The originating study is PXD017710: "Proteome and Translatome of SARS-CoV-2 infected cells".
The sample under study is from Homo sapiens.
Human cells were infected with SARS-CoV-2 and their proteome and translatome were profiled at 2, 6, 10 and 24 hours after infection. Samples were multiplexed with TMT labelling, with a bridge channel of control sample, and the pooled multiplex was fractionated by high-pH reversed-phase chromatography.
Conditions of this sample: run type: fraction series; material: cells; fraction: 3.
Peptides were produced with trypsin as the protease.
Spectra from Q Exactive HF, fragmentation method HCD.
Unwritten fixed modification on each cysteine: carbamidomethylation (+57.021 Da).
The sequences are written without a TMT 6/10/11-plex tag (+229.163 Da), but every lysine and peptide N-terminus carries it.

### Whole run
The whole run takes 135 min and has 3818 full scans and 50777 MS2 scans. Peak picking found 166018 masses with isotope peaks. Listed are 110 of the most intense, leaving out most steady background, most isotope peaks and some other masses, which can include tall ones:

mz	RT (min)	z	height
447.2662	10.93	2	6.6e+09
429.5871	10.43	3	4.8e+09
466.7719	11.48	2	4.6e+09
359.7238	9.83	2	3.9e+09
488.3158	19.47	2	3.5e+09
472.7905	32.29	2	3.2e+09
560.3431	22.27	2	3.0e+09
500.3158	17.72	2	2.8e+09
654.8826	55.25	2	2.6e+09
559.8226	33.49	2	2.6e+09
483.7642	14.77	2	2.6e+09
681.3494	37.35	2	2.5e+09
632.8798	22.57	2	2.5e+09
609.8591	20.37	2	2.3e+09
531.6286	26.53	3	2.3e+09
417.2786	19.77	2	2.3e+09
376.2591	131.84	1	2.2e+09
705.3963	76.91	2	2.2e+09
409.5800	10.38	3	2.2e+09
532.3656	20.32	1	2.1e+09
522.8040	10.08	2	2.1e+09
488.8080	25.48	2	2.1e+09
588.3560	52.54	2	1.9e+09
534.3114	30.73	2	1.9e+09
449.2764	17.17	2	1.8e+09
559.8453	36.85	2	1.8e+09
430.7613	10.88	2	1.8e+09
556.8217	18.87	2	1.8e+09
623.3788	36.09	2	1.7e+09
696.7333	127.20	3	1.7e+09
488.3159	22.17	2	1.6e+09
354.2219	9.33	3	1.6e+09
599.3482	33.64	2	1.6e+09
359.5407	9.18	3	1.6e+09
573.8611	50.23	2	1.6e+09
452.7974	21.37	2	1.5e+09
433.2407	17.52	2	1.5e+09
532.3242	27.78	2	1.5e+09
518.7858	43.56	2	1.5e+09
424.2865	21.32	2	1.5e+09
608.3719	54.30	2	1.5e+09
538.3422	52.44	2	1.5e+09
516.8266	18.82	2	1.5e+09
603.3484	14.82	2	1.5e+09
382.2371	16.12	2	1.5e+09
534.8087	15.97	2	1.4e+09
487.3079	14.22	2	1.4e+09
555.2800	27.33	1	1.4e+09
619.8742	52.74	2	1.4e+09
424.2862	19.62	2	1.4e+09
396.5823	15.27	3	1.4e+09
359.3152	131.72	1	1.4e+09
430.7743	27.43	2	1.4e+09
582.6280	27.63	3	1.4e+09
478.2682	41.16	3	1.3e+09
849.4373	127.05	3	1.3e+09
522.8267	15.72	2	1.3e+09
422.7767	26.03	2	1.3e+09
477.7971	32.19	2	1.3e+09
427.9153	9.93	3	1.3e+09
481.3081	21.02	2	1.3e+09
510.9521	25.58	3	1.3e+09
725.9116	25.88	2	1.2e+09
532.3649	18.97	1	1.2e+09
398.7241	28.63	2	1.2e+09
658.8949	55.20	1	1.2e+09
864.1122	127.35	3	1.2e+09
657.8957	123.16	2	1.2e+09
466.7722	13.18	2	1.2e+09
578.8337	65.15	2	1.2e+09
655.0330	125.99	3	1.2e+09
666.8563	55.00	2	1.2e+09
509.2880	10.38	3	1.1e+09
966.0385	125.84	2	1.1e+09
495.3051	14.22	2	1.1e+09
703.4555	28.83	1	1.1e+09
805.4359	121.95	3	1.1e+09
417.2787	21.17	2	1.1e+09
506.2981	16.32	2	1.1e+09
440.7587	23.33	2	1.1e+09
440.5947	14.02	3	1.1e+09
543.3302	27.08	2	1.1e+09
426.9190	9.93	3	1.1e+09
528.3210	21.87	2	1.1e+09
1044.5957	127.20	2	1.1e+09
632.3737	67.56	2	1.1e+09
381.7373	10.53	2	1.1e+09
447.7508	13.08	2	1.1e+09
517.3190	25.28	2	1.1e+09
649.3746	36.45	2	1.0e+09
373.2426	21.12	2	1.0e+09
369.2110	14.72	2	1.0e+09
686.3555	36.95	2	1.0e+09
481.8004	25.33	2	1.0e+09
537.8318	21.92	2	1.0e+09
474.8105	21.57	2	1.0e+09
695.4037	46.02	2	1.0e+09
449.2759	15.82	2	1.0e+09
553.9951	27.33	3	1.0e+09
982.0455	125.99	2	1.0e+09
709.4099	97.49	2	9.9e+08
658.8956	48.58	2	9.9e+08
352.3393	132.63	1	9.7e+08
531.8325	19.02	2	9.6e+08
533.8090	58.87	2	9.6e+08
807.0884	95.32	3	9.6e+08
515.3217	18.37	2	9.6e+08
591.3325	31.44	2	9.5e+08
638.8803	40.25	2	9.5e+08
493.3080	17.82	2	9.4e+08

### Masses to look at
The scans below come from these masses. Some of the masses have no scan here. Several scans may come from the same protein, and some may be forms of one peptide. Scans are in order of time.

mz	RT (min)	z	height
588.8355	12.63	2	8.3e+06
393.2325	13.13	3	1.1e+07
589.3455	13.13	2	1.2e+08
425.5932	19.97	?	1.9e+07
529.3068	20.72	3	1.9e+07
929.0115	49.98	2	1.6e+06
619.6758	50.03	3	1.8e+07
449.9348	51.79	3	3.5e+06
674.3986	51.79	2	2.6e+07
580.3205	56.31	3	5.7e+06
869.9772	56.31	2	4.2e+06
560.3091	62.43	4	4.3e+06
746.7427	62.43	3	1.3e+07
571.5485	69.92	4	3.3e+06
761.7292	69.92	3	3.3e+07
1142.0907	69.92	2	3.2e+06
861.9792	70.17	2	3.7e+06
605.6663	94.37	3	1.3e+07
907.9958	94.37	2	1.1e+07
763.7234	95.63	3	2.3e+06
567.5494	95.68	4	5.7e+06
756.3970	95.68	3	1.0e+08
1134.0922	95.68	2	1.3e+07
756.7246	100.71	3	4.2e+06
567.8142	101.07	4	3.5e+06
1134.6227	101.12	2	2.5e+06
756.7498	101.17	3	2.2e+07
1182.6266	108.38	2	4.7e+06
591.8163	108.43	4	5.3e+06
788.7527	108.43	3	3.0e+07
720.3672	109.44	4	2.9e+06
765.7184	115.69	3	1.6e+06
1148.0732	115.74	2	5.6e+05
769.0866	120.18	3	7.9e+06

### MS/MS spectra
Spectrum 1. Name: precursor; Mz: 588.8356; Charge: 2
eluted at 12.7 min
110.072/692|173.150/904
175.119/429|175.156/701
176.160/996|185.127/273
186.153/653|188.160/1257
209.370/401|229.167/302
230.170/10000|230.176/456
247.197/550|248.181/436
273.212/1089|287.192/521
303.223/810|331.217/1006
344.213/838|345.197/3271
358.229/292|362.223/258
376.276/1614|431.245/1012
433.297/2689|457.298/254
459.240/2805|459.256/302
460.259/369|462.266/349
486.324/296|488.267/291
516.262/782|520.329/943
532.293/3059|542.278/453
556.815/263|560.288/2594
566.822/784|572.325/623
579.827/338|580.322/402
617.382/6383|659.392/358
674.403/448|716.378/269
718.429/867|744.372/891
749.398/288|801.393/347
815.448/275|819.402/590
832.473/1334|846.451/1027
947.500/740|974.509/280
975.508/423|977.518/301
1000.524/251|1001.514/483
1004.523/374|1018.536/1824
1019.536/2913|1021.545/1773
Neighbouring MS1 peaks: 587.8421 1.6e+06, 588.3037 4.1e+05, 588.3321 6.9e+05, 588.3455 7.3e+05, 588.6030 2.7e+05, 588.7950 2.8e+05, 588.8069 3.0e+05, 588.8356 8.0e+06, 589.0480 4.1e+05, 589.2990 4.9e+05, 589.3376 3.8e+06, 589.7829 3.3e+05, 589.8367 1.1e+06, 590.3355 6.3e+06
Proposed sequence: DNTPSGK [high, 99%]
Protein: Synergin gamma (SYNRG, Q9UMZ2)
Ions assigned:
230.17 intact tag
345.20 b(1)
376.28 y(1)
431.25 a(2)
433.30 y(2)
459.24 b(2)
520.33 y(3)
532.29 a(3)
542.28 b(3)-18
560.29 b(3)
579.83 parent-18^2+
580.32 parent-17^2+
617.38 y(4)
716.38 a(5)
718.43 y(5)
744.37 b(5)
801.39 b(6)
815.45 y(6)-17
832.47 y(6)

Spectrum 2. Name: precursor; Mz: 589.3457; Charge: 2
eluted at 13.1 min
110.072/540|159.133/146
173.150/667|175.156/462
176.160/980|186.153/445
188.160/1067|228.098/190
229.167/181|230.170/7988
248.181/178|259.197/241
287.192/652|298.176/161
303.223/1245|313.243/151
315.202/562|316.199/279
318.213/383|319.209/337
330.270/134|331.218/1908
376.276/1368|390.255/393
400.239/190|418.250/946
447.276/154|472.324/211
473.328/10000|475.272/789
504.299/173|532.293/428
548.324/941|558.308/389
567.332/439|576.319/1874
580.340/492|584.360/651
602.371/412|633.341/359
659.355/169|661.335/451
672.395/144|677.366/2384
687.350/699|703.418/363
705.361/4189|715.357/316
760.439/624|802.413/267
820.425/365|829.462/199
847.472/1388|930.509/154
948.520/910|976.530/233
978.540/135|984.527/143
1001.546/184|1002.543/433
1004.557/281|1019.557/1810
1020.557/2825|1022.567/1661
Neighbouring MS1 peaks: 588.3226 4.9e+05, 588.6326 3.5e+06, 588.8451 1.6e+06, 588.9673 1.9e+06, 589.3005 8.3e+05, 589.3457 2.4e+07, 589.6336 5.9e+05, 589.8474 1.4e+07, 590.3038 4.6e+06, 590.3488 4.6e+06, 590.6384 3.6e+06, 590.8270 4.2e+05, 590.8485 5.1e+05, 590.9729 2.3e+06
Proposed sequence: TSGTEPK [high, 99%]
Protein: Phosphopentomutase (PGM2, Q96G03) (or a close relative)
Ions assigned:
230.17 intact tag
303.22 a(1)
331.22 b(1)
376.28 y(1)
390.26 a(2)
400.24 b(2)-18
418.25 b(2)
447.28 a(3)
473.33 y(2)
475.27 b(3)
548.32 a(4)
558.31 b(4)-18
576.32 b(4)
580.34 parent-18^2+
584.36 y(3)-18
602.37 y(3)
677.37 a(5)
687.35 b(5)-18
703.42 y(4)
705.36 b(5)
760.44 y(5)
802.41 b(6)
829.46 y(6)-18
847.47 y(6)

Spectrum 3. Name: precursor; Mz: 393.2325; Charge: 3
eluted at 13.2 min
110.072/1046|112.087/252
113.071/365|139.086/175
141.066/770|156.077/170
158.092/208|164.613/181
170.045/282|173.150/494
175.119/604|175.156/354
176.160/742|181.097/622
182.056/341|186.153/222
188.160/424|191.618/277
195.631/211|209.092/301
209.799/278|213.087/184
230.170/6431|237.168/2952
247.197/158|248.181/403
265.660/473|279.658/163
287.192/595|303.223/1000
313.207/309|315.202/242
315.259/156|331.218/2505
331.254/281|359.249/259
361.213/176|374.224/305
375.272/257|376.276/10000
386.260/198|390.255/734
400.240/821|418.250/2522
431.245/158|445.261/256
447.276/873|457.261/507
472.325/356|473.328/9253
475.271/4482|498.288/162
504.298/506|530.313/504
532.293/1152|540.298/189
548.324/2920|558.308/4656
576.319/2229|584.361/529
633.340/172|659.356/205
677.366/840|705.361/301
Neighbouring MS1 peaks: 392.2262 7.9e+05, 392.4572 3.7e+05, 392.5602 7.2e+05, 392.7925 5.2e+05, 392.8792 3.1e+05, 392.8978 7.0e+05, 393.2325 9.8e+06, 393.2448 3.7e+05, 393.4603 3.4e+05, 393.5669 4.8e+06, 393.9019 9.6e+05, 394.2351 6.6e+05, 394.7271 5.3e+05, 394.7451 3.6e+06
The same neutral mass as scan 2, in a different charge state and at about the same time. Shared peaks include scan 2's b(1), b(2), b(3), b(4), b(5), y(1) and y(2).
Proposed sequence: TSGTEPK [high, 99%]
Protein: Phosphopentomutase (PGM2, Q96G03) (or a close relative)
Ions assigned:
230.17 intact tag
237.17 y(2)^2+
303.22 a(1)
331.22 b(1)
359.25 y(1)-17
376.28 y(1)
390.26 a(2)
400.24 b(2)-18
418.25 b(2)
447.28 a(3)
457.26 b(3)-18
473.33 y(2)
475.27 b(3)
548.32 a(4)
558.31 b(4)-18
576.32 b(4)
584.36 y(3)-18
677.37 a(5)
705.36 b(5)

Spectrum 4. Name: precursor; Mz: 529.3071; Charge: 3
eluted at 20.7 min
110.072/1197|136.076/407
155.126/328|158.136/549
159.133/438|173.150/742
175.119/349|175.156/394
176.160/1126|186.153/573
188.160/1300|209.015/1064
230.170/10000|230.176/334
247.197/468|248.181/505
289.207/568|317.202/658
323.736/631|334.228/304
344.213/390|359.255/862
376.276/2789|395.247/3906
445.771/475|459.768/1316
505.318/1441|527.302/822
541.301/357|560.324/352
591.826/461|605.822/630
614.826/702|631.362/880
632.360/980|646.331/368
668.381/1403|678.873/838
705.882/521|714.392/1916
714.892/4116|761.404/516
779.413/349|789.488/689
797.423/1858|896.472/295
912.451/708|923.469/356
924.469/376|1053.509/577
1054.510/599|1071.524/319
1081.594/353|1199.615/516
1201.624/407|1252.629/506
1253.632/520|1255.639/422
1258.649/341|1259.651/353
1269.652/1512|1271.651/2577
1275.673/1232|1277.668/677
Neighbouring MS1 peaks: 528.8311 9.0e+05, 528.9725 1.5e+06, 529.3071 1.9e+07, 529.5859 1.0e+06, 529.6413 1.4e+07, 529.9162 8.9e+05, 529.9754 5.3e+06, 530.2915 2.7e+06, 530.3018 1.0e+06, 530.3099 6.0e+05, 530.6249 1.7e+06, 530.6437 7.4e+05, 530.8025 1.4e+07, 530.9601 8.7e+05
Proposed sequence: SKDEYEK [high, 99%]
Protein: Serine/arginine-rich splicing factor 6 (SRSF6, Q13247)
Ions assigned:
136.08 Imm-Y
230.17 intact tag
289.21 a(1)
317.20 b(1)
376.28 y(1)
395.25 b(3)^2+
459.77 b(4)^2+
505.32 y(2)
541.30 b(5)^2+
605.82 b(6)^2+
668.38 y(3)
779.41 y(4)-18
789.49 b(3)
797.42 y(4)
912.45 y(5)
1081.59 b(5)

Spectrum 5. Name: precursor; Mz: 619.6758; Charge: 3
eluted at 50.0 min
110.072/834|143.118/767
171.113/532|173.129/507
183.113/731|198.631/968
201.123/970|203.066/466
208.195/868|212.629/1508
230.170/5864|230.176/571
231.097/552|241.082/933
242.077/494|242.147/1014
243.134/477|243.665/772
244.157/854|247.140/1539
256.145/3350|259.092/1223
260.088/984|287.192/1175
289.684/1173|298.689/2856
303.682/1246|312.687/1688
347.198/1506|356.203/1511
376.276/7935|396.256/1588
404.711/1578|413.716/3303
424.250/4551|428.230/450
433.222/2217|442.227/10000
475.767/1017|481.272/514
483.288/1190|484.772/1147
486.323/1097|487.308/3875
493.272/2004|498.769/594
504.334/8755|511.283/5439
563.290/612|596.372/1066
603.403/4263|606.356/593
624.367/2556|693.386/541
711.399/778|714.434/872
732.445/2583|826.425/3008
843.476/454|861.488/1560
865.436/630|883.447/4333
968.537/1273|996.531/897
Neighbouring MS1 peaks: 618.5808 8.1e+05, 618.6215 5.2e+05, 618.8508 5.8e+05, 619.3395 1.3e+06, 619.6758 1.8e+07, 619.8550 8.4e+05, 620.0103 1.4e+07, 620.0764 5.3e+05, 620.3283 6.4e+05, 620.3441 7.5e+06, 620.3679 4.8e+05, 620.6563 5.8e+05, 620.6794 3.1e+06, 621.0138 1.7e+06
Proposed sequence: GHSLSDGLEEVQK [high, 99%]
Protein: Metaxin-2 (MTX2, O75431)
Ions assigned:
110.07 Imm-H
143.12 internal-GL-28
171.11 internal-GL
173.13 internal-SL-28
183.11 internal-SL-18
201.12 internal-SL
203.07 internal-SD
212.63 b(2)^2+
230.17 intact tag
231.10 internal-EE-28
241.08 internal-EE-18
242.08 internal-SDG-18
243.13 internal-LE
244.16 y(2)-17^2+
247.14 b(3)-18^2+
256.15 b(3)^2+
259.09 internal-EE
260.09 internal-SDG
287.19 b(1)
303.68 b(4)-18^2+
312.69 b(4)^2+
347.20 b(5)-18^2+
356.20 b(5)^2+
376.28 y(1)
396.26 a(2)
404.71 b(6)-18^2+
413.72 b(6)^2+
424.25 b(2)
433.22 b(7)-18^2+
442.23 b(7)^2+
483.29 a(3)
486.32 y(2)-18
487.31 y(2)-17
493.27 b(3)-18
498.77 b(8)^2+
504.33 y(2)
511.28 b(3)
563.29 b(9)^2+
596.37 a(4)
603.40 y(3)
606.36 b(4)-18
624.37 b(4)
693.39 b(5)-18
711.40 b(5)
714.43 y(4)-18
732.45 y(4)
826.43 b(6)
843.48 y(5)-18
861.49 y(5)
865.44 b(7)-18
883.45 b(7)
968.54 a(8)
996.53 b(8)

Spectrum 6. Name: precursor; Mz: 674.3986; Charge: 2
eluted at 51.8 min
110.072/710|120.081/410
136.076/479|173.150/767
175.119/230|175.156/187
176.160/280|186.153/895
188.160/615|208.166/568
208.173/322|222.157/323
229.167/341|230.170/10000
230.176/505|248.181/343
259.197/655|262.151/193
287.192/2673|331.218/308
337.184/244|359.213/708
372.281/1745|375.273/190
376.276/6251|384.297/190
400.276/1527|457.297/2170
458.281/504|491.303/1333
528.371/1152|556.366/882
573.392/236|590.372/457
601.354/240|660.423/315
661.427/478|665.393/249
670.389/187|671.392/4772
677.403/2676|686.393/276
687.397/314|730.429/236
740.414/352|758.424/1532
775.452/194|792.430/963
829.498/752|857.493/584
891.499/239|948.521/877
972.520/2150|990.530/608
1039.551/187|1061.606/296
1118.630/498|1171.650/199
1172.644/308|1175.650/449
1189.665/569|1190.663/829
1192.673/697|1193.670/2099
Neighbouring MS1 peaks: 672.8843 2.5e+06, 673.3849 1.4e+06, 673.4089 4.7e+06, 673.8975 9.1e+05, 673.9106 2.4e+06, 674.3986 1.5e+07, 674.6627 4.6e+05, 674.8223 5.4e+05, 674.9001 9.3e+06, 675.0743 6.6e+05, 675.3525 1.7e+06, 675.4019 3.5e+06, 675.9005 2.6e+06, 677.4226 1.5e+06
Proposed sequence: GLGVDSVDK [high, 99%]
Protein: Cytoplasmic 60S subunit biogenesis factor ZNF622 (ZNF622, Q969S3)
Ions assigned:
230.17 intact tag
259.20 a(1)
287.19 b(1)
372.28 a(2)
376.28 y(1)
400.28 b(2)
457.30 b(3)
491.30 y(2)
528.37 a(4)
556.37 b(4)
590.37 y(3)
665.39 parent-18^2+
671.39 b(5)
677.40 y(4)
730.43 a(6)
740.41 b(6)-18
758.42 b(6)
792.43 y(5)
829.50 a(7)
857.49 b(7)
891.50 y(6)
948.52 y(7)
972.52 b(8)
1061.61 y(8)

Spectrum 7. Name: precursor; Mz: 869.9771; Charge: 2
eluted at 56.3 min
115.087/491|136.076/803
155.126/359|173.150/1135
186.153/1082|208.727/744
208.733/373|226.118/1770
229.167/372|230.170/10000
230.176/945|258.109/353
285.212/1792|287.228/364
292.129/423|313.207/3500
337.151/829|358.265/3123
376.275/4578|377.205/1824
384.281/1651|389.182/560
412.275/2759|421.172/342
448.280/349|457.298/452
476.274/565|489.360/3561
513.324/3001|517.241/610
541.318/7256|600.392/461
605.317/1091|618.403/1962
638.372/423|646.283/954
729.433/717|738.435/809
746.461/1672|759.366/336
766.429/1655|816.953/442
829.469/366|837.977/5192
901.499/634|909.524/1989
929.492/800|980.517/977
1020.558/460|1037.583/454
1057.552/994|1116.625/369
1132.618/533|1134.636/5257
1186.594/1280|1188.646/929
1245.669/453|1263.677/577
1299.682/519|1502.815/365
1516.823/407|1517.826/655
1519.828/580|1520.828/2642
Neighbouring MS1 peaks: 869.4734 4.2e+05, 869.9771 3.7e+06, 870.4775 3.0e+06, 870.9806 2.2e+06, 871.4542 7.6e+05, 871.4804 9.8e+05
Proposed sequence: M(+15.99)VEPQYQELK [high, 99%]
Protein: Pirin (PIR, O00625)
Ions assigned:
136.08 Imm-Y
230.17 intact tag
358.27 y(1)-18
376.28 y(1)
377.21 b(1)
389.18 internal-PQY
412.28 b(2)-64
421.17 internal-YQE
448.28 a(2)
476.27 b(2)
489.36 y(2)
517.24 internal-PQYQ
541.32 b(3)-64
600.39 y(3)-18
605.32 b(3)
618.40 y(3)
638.37 b(4)-64
646.28 internal-PQYQE
729.43 y(4)-17
746.46 y(4)
759.37 internal-PQYQEL
766.43 b(5)-64
837.98 parent-64^2+
909.52 y(5)
929.49 b(6)-64
1020.56 y(6)-17
1037.58 y(6)
1057.55 b(7)-64
1116.63 y(7)-18
1134.64 y(7)
1186.59 b(8)-64
1245.67 y(8)-18
1263.68 y(8)
1299.68 b(9)-64

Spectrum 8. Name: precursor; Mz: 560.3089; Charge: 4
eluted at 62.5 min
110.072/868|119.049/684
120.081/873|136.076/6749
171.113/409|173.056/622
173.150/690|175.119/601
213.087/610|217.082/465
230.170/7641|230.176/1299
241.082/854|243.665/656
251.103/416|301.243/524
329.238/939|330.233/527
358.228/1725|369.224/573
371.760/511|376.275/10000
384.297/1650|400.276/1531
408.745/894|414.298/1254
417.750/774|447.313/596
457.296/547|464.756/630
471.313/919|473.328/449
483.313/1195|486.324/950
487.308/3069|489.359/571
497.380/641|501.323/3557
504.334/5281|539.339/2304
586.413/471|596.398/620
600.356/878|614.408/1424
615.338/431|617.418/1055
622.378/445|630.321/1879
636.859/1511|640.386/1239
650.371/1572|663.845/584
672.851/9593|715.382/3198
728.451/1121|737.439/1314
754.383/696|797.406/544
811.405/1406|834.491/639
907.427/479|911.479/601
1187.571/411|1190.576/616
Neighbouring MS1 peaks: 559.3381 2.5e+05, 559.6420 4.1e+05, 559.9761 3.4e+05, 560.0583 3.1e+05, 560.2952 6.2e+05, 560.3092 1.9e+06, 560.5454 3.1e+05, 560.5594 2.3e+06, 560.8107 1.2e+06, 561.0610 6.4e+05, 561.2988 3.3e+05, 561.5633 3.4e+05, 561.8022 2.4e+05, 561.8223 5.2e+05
Proposed sequence: QLEDGRTLSDYNIQK [high, 99%]
Protein: Ubiquitin-ribosomal protein eS31 fusion protein (RPS27A, P62979) (or a close relative)
Ions assigned:
136.08 Imm-Y
173.06 internal-DG
230.17 intact tag
330.23 a(1)
358.23 b(1)
376.28 y(1)
464.76 b(6)^2+
471.31 b(2)
486.32 y(2)-18
487.31 y(2)-17
504.33 y(2)
600.36 b(3)
615.34 b(9)^2+
617.42 y(3)
663.85 b(10)-18^2+
672.85 b(10)^2+
715.38 b(4)
754.38 b(11)^2+
811.41 b(12)^2+
911.48 b(6)-17

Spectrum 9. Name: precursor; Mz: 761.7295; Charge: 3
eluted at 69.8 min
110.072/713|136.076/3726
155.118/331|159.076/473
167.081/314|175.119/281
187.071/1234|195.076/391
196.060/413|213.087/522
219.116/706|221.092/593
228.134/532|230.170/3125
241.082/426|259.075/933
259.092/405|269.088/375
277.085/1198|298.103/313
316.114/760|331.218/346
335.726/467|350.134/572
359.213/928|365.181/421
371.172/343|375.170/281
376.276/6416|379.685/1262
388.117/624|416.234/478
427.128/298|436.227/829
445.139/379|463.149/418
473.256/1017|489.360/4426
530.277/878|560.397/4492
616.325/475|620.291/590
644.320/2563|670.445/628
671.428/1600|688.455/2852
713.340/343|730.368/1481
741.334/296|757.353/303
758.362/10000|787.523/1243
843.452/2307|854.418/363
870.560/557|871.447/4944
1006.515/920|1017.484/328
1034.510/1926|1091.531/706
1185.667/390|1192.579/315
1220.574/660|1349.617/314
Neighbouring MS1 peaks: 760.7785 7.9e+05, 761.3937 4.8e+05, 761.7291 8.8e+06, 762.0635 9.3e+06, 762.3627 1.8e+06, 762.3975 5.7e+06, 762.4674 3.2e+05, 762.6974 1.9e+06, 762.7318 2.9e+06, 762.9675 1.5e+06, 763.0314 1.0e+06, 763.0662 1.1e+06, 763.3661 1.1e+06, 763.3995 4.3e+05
Proposed sequence: EGGGNNLYGEEM(+15.99)VQALK [high, 99%]
Protein: Glutathione synthetase (GSS, P48637)
Ions assigned:
136.08 Imm-Y
159.08 internal-GE-28
187.07 internal-GE
221.09 internal-YG
228.13 internal-NL
230.17 intact tag
241.08 internal-EE-18
259.08 internal-EM(+15.99)-18
259.09 internal-EE
277.09 internal-EM(+15.99)
298.10 internal-GEE-18
316.11 internal-GEE
331.22 a(1)
350.13 internal-YGE
359.21 b(1)
375.17 internal-M(+15.99)VQ
376.28 y(1)
416.23 b(2)
463.15 internal-GEEM(+15.99)
473.26 b(3)
489.36 y(2)
530.28 b(4)
560.40 y(3)
616.33 y(9)-18^2+
644.32 b(5)
670.45 y(4)-18
671.43 y(4)-17
688.46 y(4)
730.37 a(6)
741.33 b(6)-17
758.36 b(6)
787.52 y(5)
843.45 a(7)
854.42 b(7)-17
870.56 y(6)-64
871.45 b(7)
1006.52 a(8)
1017.48 b(8)-17
1034.51 b(8)
1091.53 b(9)
1185.67 y(9)-64
1192.58 a(10)
1220.57 b(10)
1349.62 b(11)

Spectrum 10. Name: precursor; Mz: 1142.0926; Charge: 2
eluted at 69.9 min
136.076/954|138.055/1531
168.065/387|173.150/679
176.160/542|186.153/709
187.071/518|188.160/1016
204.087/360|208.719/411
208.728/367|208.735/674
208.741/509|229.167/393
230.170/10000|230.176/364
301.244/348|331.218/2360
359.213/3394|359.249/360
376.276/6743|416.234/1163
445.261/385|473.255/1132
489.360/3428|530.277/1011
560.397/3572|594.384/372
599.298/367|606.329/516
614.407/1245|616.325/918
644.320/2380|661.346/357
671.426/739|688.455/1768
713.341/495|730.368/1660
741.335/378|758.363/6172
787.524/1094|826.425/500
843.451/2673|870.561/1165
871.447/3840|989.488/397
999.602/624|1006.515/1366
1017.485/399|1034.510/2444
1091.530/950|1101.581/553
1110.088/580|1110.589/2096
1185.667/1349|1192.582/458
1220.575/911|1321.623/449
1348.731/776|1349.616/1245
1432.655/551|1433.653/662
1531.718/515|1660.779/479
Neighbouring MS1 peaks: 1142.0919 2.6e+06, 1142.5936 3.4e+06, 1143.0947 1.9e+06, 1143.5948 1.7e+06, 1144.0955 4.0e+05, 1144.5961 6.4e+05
The same neutral mass as scan 9, at another charge and at about the same time. Shared peaks include that scan's b(9), b(10), b(11), y(1), y(2), y(3), y(4) and y(5).
Proposed sequence: EGGGNNLYGEEM(+15.99)VQALK [high, 99%]
Protein: Glutathione synthetase (GSS, P48637)
Ions assigned:
136.08 Imm-Y
187.07 internal-GE
230.17 intact tag
331.22 a(1)
359.21 b(1)
359.25 y(1)-17
376.28 y(1)
416.23 b(2)
445.26 a(3)
473.26 b(3)
489.36 y(2)
530.28 b(4)
560.40 y(3)
616.33 y(9)-18^2+
644.32 b(5)
671.43 y(4)-17
688.46 y(4)
730.37 a(6)
741.34 b(6)-17
758.36 b(6)
787.52 y(5)
843.45 a(7)
870.56 y(6)-64
871.45 b(7)
999.60 y(7)-64
1006.52 a(8)
1017.49 b(8)-17
1034.51 b(8)
1091.53 b(9)
1110.09 parent-64^2+
1185.67 y(9)-64
1192.58 a(10)
1220.58 b(10)
1321.62 a(11)
1348.73 y(10)-64
1349.62 b(11)
1432.66 b(12)-64
1433.65 b(12)-64 isotope
1531.72 b(13)-64

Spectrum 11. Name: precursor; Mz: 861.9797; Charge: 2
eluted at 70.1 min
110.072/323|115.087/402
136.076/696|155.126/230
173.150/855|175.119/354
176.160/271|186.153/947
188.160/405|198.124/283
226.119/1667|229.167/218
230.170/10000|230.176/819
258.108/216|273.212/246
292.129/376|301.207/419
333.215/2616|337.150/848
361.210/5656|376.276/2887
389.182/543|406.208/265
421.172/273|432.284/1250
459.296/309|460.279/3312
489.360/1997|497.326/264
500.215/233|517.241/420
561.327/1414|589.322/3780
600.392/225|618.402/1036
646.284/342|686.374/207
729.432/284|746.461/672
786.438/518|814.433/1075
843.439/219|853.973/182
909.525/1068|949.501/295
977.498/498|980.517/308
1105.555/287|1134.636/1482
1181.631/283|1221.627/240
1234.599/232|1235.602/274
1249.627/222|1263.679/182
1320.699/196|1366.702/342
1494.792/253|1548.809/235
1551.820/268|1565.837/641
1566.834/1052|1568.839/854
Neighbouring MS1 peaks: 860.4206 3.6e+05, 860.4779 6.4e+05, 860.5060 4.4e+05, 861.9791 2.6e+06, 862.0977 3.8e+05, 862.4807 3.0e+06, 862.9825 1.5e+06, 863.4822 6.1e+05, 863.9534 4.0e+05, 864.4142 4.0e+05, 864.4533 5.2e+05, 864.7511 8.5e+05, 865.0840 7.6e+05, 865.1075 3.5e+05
Compared with scan 7, this peptide measures about 15.99 Da lighter. Shared peaks include that scan's y(1), y(2), y(3), y(4), y(5), y(7) and y(8). Moved by the same mass: that scan's b(1) to 361.21, b(2) to 460.28, b(3) to 589.32.
Proposed sequence: MVEPQYQELK [high, 99%]
Protein: Pirin (PIR, O00625)
Ions assigned:
136.08 Imm-Y
198.12 internal-PQ-28
226.12 internal-PQ
230.17 intact tag
258.11 internal-QE
292.13 internal-QY
333.22 a(1)
361.21 b(1)
376.28 y(1)
389.18 internal-PQY
421.17 internal-YQE
432.28 a(2)
460.28 b(2)
489.36 y(2)
517.24 internal-PQYQ
561.33 a(3)
589.32 b(3)
600.39 y(3)-18
618.40 y(3)
646.28 internal-PQYQE
686.37 b(4)
729.43 y(4)-17
746.46 y(4)
786.44 a(5)
814.43 b(5)
909.53 y(5)
949.50 a(6)
977.50 b(6)
1105.56 b(7)
1134.64 y(7)
1234.60 b(8)
1235.60 b(8) isotope
1263.68 y(8)

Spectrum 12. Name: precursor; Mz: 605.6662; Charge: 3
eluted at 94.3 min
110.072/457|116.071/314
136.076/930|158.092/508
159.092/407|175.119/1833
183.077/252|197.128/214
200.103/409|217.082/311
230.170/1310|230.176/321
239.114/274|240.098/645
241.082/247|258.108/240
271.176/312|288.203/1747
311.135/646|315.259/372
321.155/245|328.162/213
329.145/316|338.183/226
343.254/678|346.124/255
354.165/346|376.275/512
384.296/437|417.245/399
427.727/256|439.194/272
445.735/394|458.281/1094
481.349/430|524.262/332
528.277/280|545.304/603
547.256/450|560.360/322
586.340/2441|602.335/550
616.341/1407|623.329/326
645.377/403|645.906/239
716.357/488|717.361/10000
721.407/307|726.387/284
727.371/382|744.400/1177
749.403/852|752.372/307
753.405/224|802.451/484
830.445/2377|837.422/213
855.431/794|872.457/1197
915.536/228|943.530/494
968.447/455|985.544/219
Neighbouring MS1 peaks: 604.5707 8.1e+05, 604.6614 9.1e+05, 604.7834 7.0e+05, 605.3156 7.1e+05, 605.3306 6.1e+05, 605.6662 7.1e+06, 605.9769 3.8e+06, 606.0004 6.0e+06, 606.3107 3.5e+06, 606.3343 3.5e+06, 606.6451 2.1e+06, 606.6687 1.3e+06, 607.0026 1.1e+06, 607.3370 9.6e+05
Proposed sequence: LDSGDLLQQAQEIR [high, 99%]
Protein: Nicotinate phosphoribosyltransferase (NAPRT, Q6XQN6)
Ions assigned:
158.09 y(1)-17
175.12 y(1)
200.10 internal-QA
230.17 intact tag
240.10 internal-QE-18
258.11 internal-QE
271.18 y(2)-17
288.20 y(2)
311.14 internal-AQE-18
315.26 a(1)
328.16 internal-QQA
329.15 internal-AQE
343.25 b(1)
417.25 y(3)
427.73 y(7)-18^2+
458.28 b(2)
528.28 y(4)-17
602.34 b(4)
616.34 y(5)
717.36 b(5)
726.39 y(6)-18
727.37 y(6)-17
744.40 y(6)
802.45 a(6)
830.45 b(6)
855.43 y(7)-17
872.46 y(7)
915.54 a(7)
943.53 b(7)
985.54 y(8)
Likely co-fragmented peptide: IAGDYVSEEVWYR/3 at m/z 605.98, with y(2) 338.18, y(3) 524.26, b(4) 586.34, y(4) 623.33, b(5) 749.40, y(5) 752.37, y(7) 968.45

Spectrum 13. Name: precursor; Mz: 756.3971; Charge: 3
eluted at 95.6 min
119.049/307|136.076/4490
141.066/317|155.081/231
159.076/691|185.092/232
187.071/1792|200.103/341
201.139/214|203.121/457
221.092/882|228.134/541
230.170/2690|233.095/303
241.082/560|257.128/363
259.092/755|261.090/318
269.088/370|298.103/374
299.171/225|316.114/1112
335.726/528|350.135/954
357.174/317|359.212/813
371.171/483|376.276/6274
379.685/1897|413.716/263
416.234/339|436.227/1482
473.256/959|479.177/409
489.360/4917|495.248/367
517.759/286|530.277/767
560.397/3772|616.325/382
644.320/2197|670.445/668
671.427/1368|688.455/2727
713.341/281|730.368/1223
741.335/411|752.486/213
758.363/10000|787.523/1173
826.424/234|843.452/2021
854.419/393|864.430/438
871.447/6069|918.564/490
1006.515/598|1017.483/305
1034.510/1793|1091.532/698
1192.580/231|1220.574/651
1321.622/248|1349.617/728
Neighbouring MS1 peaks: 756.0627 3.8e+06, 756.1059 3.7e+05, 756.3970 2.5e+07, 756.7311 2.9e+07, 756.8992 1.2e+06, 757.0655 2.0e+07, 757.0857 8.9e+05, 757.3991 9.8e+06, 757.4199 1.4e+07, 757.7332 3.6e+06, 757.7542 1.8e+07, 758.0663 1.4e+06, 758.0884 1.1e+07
Compared with scan 9, the neutral mass is about 16.00 Da lighter. Recurring here: scan 9's b(9), b(10), b(11), y(1), y(2), y(3), y(4) and y(5).
Proposed sequence: EGGGNNLYGEEMVQALK [high, 99%]
Protein: Glutathione synthetase (GSS, P48637)
Ions assigned:
136.08 Imm-Y
159.08 internal-GE-28
187.07 internal-GE
200.10 internal-QA
221.09 internal-YG
228.13 internal-NL
230.17 intact tag
233.10 internal-EM-28
241.08 internal-EE-18
259.09 internal-EE
261.09 internal-EM
298.10 internal-GEE-18
299.17 internal-VQA
316.11 internal-GEE
350.14 internal-YGE
359.21 b(1)
376.28 y(1)
416.23 b(2)
473.26 b(3)
479.18 internal-YGEE
489.36 y(2)
530.28 b(4)
560.40 y(3)
616.33 a(5)
644.32 b(5)
670.45 y(4)-18
671.43 y(4)-17
688.46 y(4)
730.37 a(6)
741.34 b(6)-17
758.36 b(6)
787.52 y(5)
843.45 a(7)
854.42 b(7)-17
871.45 b(7)
918.56 y(6)
1006.52 a(8)
1017.48 b(8)-17
1034.51 b(8)
1091.53 b(9)
1192.58 a(10)
1220.57 b(10)
1321.62 a(11)
1349.62 b(11)

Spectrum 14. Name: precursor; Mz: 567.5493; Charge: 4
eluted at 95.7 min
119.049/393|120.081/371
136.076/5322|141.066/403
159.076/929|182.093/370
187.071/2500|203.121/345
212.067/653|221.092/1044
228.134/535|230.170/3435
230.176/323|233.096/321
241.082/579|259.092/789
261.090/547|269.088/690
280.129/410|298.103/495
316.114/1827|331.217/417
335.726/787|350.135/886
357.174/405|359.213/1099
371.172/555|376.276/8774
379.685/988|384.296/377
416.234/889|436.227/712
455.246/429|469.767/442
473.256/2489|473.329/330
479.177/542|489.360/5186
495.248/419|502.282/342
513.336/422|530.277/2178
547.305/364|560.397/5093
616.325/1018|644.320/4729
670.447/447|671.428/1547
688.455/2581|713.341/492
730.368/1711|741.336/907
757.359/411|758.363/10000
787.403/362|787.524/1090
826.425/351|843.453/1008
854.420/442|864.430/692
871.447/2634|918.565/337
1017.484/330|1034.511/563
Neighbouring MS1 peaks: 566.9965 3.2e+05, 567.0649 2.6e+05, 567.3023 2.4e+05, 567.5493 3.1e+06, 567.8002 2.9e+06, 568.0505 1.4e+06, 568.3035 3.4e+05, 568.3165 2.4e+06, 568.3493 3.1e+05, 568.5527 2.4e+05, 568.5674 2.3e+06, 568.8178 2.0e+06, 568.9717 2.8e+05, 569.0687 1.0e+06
The same neutral mass as scan 13, at another charge and at about the same time. Shared peaks include scan 13's b(7), b(8), y(1), y(2), y(3), y(4), y(5) and y(6).
Proposed sequence: EGGGNNLYGEEMVQALK [high, 99%]
Protein: Glutathione synthetase (GSS, P48637)
Ions assigned:
136.08 Imm-Y
159.08 internal-GE-28
187.07 internal-GE
221.09 internal-YG
228.13 internal-NL
230.17 intact tag
233.10 internal-EM-28
241.08 internal-EE-18
259.09 internal-EE
261.09 internal-EM
298.10 internal-GEE-18
316.11 internal-GEE
331.22 a(1)
350.14 internal-YGE
359.21 b(1)
376.28 y(1)
416.23 b(2)
455.25 b(3)-18
473.26 b(3)
479.18 internal-YGEE
489.36 y(2)
502.28 a(4)
530.28 b(4)
560.40 y(3)
616.33 a(5)
644.32 b(5)
670.45 y(4)-18
671.43 y(4)-17
688.46 y(4)
730.37 a(6)
741.34 b(6)-17
758.36 b(6)
787.52 y(5)
843.45 a(7)
854.42 b(7)-17
871.45 b(7)
918.57 y(6)
1017.48 b(8)-17
1034.51 b(8)

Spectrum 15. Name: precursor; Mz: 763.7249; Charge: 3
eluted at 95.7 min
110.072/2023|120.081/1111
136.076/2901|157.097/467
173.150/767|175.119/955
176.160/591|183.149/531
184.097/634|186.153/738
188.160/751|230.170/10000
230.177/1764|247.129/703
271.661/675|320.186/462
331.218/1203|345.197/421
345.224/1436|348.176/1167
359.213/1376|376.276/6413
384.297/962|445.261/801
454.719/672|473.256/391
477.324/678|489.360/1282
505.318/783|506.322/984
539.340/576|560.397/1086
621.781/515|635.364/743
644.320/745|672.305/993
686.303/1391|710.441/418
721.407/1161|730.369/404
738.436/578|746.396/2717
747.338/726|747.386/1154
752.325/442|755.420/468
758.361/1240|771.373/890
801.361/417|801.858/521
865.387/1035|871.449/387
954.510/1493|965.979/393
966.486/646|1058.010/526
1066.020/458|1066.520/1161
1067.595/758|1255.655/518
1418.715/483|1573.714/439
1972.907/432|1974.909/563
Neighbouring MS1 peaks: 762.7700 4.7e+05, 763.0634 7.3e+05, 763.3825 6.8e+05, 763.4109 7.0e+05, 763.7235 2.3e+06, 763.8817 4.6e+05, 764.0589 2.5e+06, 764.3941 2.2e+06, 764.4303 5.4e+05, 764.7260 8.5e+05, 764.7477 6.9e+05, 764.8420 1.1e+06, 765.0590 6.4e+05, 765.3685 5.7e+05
Relative to scan 13, the neutral mass is about 21.98 Da heavier. Shared peaks include that scan's b(1), b(3), b(5), b(6), b(7), y(1), y(2) and y(3).
Proposed sequence: EGGGNNLYGEEMVQALK plus a sodium ion in place of a proton (+21.982 Da), site not determined [fairly high, 90%]
Protein: Glutathione synthetase (GSS, P48637)
Ions assigned:
136.08 Imm-Y
230.17 intact tag
331.22 a(1)
359.21 b(1)
376.28 y(1)
445.26 a(3)
473.26 b(3)
489.36 y(2)
560.40 y(3)
644.32 b(5)
730.37 a(6)
758.36 b(6)
871.45 b(7)
965.98 y(16)^2+
966.49 y(16)^2+ isotope
1255.66 y(9)
1418.72 y(10)

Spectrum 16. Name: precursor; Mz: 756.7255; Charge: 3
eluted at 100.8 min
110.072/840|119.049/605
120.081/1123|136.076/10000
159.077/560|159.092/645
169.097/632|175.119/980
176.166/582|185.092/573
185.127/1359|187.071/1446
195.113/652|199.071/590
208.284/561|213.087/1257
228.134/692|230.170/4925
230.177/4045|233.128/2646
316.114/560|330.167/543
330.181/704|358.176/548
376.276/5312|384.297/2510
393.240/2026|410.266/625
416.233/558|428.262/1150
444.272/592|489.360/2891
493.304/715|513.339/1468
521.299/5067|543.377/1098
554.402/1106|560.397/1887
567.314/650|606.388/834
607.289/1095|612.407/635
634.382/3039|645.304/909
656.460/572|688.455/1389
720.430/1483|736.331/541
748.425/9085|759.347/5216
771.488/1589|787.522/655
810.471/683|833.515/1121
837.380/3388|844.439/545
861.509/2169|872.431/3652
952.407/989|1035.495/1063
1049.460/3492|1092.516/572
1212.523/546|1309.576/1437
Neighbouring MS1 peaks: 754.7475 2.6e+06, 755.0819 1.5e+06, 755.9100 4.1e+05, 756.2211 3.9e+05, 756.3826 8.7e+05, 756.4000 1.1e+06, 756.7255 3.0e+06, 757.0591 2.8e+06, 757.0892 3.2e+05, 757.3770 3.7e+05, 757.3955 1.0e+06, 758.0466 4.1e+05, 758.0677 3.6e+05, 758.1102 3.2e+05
Relative to scan 13, the neutral mass is about 0.99 Da heavier. Recurring here: that scan's b(2), y(1), y(2), y(3), y(4) and y(5). Moved by the same mass: scan 13's b(5) to 645.30, b(6) to 759.35, b(7) to 872.43, b(8) to 1035.50, b(9) to 1092.52.
Proposed sequence: EGGGN(+0.98)NLYGEEMVQALK [fairly high, 90%] or EGGGNN(+0.98)LYGEEMVQALK [very low, 5%]
The site of the modification is ambiguous.
Protein: Glutathione synthetase (GSS, P48637)
Ions assigned for the leading candidate:
136.08 Imm-Y
230.17 intact tag
316.11 internal-GEE
376.28 y(1)
416.23 b(2)
489.36 y(2)
560.40 y(3)
645.30 b(5)
688.46 y(4)
759.35 b(6)
787.52 y(5)
844.44 a(7)
872.43 b(7)
1035.50 b(8)
1092.52 b(9)

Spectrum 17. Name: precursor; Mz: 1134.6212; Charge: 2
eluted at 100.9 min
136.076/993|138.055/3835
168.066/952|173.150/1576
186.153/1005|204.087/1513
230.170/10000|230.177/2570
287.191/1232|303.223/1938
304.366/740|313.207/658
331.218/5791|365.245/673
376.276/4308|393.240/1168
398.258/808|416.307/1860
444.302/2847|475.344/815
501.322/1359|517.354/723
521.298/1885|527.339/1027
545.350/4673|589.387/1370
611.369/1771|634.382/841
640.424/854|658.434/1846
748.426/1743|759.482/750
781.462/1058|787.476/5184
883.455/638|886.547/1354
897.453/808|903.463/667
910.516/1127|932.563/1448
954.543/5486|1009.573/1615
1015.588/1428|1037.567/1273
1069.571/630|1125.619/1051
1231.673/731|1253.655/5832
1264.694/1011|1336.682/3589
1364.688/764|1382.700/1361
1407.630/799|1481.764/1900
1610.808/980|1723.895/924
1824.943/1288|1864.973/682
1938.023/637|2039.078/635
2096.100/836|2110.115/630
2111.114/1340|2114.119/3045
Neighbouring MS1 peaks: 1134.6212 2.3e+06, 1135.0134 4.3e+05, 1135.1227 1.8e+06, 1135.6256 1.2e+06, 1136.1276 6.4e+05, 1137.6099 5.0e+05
Proposed sequence: TITLEVEPSDTIENVK with a sodium ion in place of a proton (+21.982 Da); the site is not settled [fairly high, 90%]
Protein: Ubiquitin-ribosomal protein eS31 fusion protein (RPS27A, P62979) (or a close relative)
Ions assigned:
230.17 intact tag
303.22 a(1)
331.22 b(1)
376.28 y(1)
416.31 a(2)
444.30 b(2)
475.34 y(2)
517.35 a(3)
527.34 b(3)-18
545.35 b(3)
589.39 y(3)
640.42 b(4)-18
658.43 b(4)
759.48 a(5)
787.48 b(5)
886.55 b(6)
932.56 y(6)
1015.59 b(7)
1069.57 y(7)
1125.62 parent-18^2+
1253.66 y(9)
1336.68 b(10)
1364.69 y(10)-18
1382.70 y(10)
1481.76 y(11)
1610.81 y(12)
1723.90 y(13)
1824.94 y(14)
1938.02 y(15)

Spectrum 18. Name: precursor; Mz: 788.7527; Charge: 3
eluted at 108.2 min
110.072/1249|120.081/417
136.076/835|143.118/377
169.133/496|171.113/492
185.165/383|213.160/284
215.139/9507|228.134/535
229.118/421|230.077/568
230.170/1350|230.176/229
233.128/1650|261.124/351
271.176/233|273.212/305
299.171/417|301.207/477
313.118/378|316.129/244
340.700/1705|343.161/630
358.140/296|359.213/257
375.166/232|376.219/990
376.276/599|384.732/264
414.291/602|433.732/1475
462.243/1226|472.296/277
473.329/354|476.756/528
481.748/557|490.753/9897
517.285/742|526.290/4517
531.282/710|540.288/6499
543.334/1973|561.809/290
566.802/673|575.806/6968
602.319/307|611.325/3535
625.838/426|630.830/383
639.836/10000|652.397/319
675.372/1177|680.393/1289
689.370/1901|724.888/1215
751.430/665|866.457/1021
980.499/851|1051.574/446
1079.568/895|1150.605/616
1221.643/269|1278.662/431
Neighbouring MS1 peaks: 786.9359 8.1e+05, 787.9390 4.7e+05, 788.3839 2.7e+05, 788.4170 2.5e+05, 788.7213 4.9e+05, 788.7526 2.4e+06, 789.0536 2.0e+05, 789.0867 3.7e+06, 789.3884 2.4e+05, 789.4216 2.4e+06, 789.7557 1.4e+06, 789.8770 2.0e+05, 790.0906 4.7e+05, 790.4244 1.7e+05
Proposed sequence: AIEHADGGVAAGVAVLDNPYPV [high, 99%]
Protein: Glutathione synthetase (GSS, P48637)
Ions assigned:
110.07 Imm-H
136.08 Imm-Y
143.12 internal-VA-28
171.11 internal-VA
185.17 internal-VL-28
213.16 internal-VL
215.14 y(2)
228.13 internal-GVA
229.12 internal-LD
230.08 internal-DN
230.17 intact tag
233.13 internal-PY-28
261.12 internal-PY
273.21 a(1)
299.17 internal-GVAA
301.21 b(1)
340.70 b(4)^2+
343.16 internal-LDN
375.17 internal-NPY
376.22 b(5)^2+
414.29 b(2)
433.73 b(6)^2+
462.24 b(7)^2+
481.75 b(8)-18^2+
490.75 b(8)^2+
531.28 b(9)-18^2+
540.29 b(9)^2+
543.33 b(3)
566.80 b(10)-18^2+
575.81 b(10)^2+
602.32 b(11)-18^2+
611.33 b(11)^2+
630.83 b(12)-18^2+
639.84 b(12)^2+
652.40 a(4)
680.39 b(4)
689.37 b(13)^2+
724.89 b(14)^2+
751.43 b(5)
866.46 b(6)
980.50 b(8)
1051.57 a(9)
1079.57 b(9)
1150.61 b(10)
1221.64 b(11)
1278.66 b(12)

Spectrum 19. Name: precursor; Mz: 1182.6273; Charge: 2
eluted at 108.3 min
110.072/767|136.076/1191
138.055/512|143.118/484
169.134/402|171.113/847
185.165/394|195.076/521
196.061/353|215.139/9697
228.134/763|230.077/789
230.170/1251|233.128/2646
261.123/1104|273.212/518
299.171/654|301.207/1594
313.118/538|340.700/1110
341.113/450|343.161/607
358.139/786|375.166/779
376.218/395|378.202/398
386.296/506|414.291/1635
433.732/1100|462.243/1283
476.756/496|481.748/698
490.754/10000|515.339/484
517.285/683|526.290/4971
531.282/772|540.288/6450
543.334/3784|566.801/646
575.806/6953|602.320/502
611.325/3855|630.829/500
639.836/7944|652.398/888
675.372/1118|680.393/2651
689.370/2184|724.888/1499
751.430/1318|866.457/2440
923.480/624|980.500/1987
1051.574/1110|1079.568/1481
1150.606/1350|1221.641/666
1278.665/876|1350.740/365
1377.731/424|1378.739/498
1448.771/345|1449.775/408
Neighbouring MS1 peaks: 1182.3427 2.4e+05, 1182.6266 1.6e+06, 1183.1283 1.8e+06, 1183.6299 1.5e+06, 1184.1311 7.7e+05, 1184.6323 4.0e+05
The same neutral mass as scan 18, in a different charge state and at about the same time. The peaks in common include scan 18's b(10), b(11), b(11)^2+, b(12), b(12)^2+, b(13)^2+, b(14)^2+ and y(2).
Proposed sequence: AIEHADGGVAAGVAVLDNPYPV [high, 99%]
Protein: Glutathione synthetase (GSS, P48637)
Ions assigned:
110.07 Imm-H
136.08 Imm-Y
143.12 internal-VA-28
171.11 internal-VA
215.14 y(2)
228.13 internal-GVA
230.08 internal-DN
230.17 intact tag
233.13 internal-PY-28
261.12 internal-PY
273.21 a(1)
299.17 internal-GVAA
301.21 b(1)
343.16 internal-LDN
375.17 internal-NPY
378.20 y(3)
386.30 a(2)
414.29 b(2)
515.34 a(3)
543.33 b(3)
602.32 b(11)-18^2+
611.33 b(11)^2+
630.83 b(12)-18^2+
639.84 b(12)^2+
652.40 a(4)
680.39 b(4)
689.37 b(13)^2+
724.89 b(14)^2+
751.43 b(5)
866.46 b(6)
923.48 b(7)
980.50 b(8)
1051.57 a(9)
1079.57 b(9)
1150.61 b(10)
1221.64 b(11)
1278.67 b(12)
1377.73 b(13)
1378.74 b(13) isotope
1448.77 b(14)
1449.78 b(14) isotope

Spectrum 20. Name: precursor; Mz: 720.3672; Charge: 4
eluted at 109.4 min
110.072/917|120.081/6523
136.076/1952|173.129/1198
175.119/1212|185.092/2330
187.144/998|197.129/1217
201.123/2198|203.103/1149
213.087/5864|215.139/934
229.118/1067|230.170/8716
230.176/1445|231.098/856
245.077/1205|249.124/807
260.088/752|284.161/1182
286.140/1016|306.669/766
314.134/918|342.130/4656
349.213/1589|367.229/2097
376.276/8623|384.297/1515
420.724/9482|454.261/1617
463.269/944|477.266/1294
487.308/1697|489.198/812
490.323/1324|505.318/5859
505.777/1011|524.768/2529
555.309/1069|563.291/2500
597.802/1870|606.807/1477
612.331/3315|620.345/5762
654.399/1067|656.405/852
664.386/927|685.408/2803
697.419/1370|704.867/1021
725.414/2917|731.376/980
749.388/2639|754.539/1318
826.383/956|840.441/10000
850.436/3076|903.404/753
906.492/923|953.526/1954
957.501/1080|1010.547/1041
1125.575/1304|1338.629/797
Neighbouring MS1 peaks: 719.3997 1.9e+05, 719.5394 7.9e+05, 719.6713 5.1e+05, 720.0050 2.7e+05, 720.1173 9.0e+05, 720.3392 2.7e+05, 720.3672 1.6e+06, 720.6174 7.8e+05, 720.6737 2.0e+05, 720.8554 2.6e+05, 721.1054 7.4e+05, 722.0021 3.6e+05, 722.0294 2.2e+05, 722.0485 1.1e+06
Proposed sequence: HSTGIDIGDSLTIPDEFTEDEK picked at isotope +1 [high, 99%]
Protein: Mitochondrial adenyl nucleotide antiporter SLC25A24 (SLC25A24, Q6NUK1)
Ions assigned:
110.07 Imm-H
120.08 Imm-F
173.13 internal-SL-28
185.09 internal-PD-28
187.14 internal-LT-28
197.13 internal-LT-18
201.12 internal-SL
203.10 internal-TE-28
213.09 internal-PD
215.14 internal-LT
229.12 internal-ID
230.17 intact tag
231.10 internal-TE
245.08 internal-DE
249.12 internal-FT
260.09 internal-GDS
286.14 internal-GID
306.67 b(4)^2+
342.13 internal-PDE
367.23 b(1)
376.28 y(1)
420.72 b(6)^2+
454.26 b(2)
477.27 b(7)^2+
487.31 y(2)-18
489.20 internal-PDEF
505.32 y(2)
505.78 b(8)^2+
555.31 b(3)
563.29 b(9)^2+
597.80 b(10)-18^2+
606.81 b(10)^2+
612.33 b(4)
620.35 y(3)
697.42 a(5)
704.87 b(12)-18^2+
725.41 b(5)
731.38 y(4)-18
749.39 y(4)
840.44 b(6)
850.44 y(5)
953.53 b(7)
1010.55 b(8)
1125.58 b(9)
1338.63 y(9)

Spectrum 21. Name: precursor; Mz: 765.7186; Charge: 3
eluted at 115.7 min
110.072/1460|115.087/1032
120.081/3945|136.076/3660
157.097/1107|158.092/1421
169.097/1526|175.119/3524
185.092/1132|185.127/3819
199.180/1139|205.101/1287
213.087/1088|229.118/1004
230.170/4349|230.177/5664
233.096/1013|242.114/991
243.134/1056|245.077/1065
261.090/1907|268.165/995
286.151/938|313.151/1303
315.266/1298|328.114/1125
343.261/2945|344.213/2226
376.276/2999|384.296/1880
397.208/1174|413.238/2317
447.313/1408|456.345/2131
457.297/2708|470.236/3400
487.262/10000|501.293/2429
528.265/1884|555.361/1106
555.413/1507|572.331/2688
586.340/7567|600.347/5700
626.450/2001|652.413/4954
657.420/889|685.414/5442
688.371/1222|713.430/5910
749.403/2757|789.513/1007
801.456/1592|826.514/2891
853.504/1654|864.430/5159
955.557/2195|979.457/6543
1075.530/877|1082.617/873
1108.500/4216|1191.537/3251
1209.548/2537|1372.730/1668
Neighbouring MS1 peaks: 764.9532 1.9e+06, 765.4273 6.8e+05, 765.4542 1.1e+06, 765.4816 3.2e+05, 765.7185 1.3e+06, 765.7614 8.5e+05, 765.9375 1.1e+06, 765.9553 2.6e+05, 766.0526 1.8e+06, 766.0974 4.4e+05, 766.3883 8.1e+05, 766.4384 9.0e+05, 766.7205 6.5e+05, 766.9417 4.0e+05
Proposed sequence: NLEYDDETMELILPSGAR [high, 99%]
Protein: Cytoplasmic 60S subunit biogenesis factor ZNF622 (ZNF622, Q969S3)
Ions assigned:
136.08 Imm-Y
157.10 internal-PS-28
158.09 y(1)-17
175.12 y(1)
185.09 internal-PS
205.10 internal-TM-28
230.17 intact tag
233.10 internal-TM
242.11 internal-PSG
243.13 internal-LE
245.08 internal-DE
261.09 internal-ME
286.15 y(3)-17
313.15 internal-PSGA
344.21 b(1)
457.30 b(2)
470.24 y(5)-17
487.26 y(5)
586.34 b(3)
600.35 y(6)
713.43 y(7)
749.40 b(4)
826.51 y(8)
864.43 b(5)
955.56 y(9)
979.46 b(6)
1108.50 b(7)
1191.54 b(8)-18
1209.55 b(8)

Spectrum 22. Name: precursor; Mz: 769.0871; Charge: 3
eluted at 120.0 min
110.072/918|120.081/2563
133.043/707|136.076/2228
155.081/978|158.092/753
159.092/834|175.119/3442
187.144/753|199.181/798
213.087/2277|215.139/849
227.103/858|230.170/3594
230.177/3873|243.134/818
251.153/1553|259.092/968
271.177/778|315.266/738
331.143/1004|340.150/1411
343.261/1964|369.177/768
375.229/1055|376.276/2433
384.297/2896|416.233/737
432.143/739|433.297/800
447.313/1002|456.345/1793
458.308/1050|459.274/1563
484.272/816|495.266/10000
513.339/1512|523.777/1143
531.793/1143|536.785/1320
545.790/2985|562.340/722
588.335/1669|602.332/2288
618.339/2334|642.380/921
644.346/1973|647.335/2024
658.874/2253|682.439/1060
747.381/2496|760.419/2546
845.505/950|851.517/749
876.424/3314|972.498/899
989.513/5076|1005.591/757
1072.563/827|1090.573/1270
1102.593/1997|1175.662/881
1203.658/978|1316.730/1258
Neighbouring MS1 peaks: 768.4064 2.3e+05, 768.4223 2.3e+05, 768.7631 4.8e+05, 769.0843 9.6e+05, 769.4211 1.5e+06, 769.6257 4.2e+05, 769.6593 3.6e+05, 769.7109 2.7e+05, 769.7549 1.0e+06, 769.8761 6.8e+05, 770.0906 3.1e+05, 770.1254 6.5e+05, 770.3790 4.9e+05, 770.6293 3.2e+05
Proposed sequence: DRYLPDTLLLEECGLLR [high, 99%]
Protein: Catechol O-methyltransferase (COMT, P21964)
Ions assigned:
133.04 Imm-C(cam)
136.08 Imm-Y
158.09 y(1)-17
175.12 y(1)
187.14 internal-TL-28
213.09 internal-PD
215.14 internal-TL
230.17 intact tag
243.13 internal-LE
251.15 b(2)^2+
259.09 internal-EE
271.18 y(2)-17
331.14 internal-CGL
458.31 y(4)
484.27 b(2)-17
495.27 b(6)^2+
536.79 b(7)-18^2+
545.79 b(7)^2+
602.33 b(8)^2+
618.34 y(5)
647.34 b(3)-17
658.87 b(9)^2+
747.38 y(6)
760.42 b(4)-17
876.42 y(7)
972.50 b(6)-17
1072.56 b(7)-18
1090.57 b(7)
1102.59 y(9)
1175.66 a(8)
1203.66 b(8)
1316.73 b(9)

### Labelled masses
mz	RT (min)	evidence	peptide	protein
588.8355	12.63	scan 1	DNTPSGK	SYNRG
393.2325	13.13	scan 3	TSGTEPK	PGM2 (or a close relative)
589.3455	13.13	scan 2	TSGTEPK	PGM2 (or a close relative)
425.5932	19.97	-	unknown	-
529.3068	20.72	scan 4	SKDEYEK	SRSF6
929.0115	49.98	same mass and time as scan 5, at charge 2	GHSLSDGLEEVQK	MTX2
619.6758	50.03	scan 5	GHSLSDGLEEVQK	MTX2
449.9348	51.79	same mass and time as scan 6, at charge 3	GLGVDSVDK	ZNF622
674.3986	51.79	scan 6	GLGVDSVDK	ZNF622
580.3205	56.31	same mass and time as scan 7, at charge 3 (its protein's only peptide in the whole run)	M(+15.99)VEPQYQELK	PIR (rests on one peptide)
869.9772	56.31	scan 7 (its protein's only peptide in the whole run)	M(+15.99)VEPQYQELK	PIR (rests on one peptide)
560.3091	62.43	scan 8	QLEDGRTLSDYNIQK	RPS27A (or a close relative)
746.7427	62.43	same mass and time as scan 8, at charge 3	QLEDGRTLSDYNIQK	RPS27A (or a close relative)
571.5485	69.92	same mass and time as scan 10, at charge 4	EGGGNNLYGEEM(+15.99)VQALK	GSS
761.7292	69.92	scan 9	EGGGNNLYGEEM(+15.99)VQALK	GSS
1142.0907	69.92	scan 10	EGGGNNLYGEEM(+15.99)VQALK	GSS
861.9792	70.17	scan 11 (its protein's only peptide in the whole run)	MVEPQYQELK	PIR (rests on one peptide)
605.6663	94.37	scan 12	LDSGDLLQQAQEIR	NAPRT
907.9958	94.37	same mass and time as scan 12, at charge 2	LDSGDLLQQAQEIR	NAPRT
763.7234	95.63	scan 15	EGGGNNLYGEEMVQALK + a sodium ion in place of a proton (+21.982 Da) (site open)	GSS
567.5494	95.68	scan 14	EGGGNNLYGEEMVQALK	GSS
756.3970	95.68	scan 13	EGGGNNLYGEEMVQALK	GSS
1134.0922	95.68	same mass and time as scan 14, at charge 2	EGGGNNLYGEEMVQALK	GSS
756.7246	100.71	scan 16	EGGGN(+0.98)NLYGEEMVQALK (site uncertain)	GSS
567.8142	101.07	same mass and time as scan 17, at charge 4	TITLEVEPSDTIENVK + a sodium ion in place of a proton (+21.982 Da) (site open)	RPS27A (or a close relative)
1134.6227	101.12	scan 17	TITLEVEPSDTIENVK + a sodium ion in place of a proton (+21.982 Da) (site open)	RPS27A (or a close relative)
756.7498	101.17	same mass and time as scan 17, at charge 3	TITLEVEPSDTIENVK with a sodium ion in place of a proton (+21.982 Da) (unlocalised)	RPS27A (or a close relative)
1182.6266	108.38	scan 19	AIEHADGGVAAGVAVLDNPYPV	GSS
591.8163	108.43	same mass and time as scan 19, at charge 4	AIEHADGGVAAGVAVLDNPYPV	GSS
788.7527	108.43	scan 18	AIEHADGGVAAGVAVLDNPYPV	GSS
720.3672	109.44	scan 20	HSTGIDIGDSLTIPDEFTEDEK picked at isotope +1	SLC25A24
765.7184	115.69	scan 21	NLEYDDETMELILPSGAR	ZNF622
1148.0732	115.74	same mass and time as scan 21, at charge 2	NLEYDDETMELILPSGAR	ZNF622
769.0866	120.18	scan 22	DRYLPDTLLLEECGLLR	COMT

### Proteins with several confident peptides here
- Scans 6 and 21: 2 peptides of Cytoplasmic 60S subunit biogenesis factor ZNF622 (ZNF622, Q969S3). These scans cover residues 117-125 and 373-390 of its 477 residues.
- Scans 8 and 17: 2 peptides of Ubiquitin-ribosomal protein eS31 fusion protein (RPS27A, P62979). These scans cover residues 12-27 and 49-63 of its 156 residues. Each could also come from a close relative.
- Scans 9, 10, 13, 14, 15, 16, 18 and 19: 2 peptides of Glutathione synthetase (GSS, P48637). These scans cover residues 368-384 and 453-474 of its 474 residues.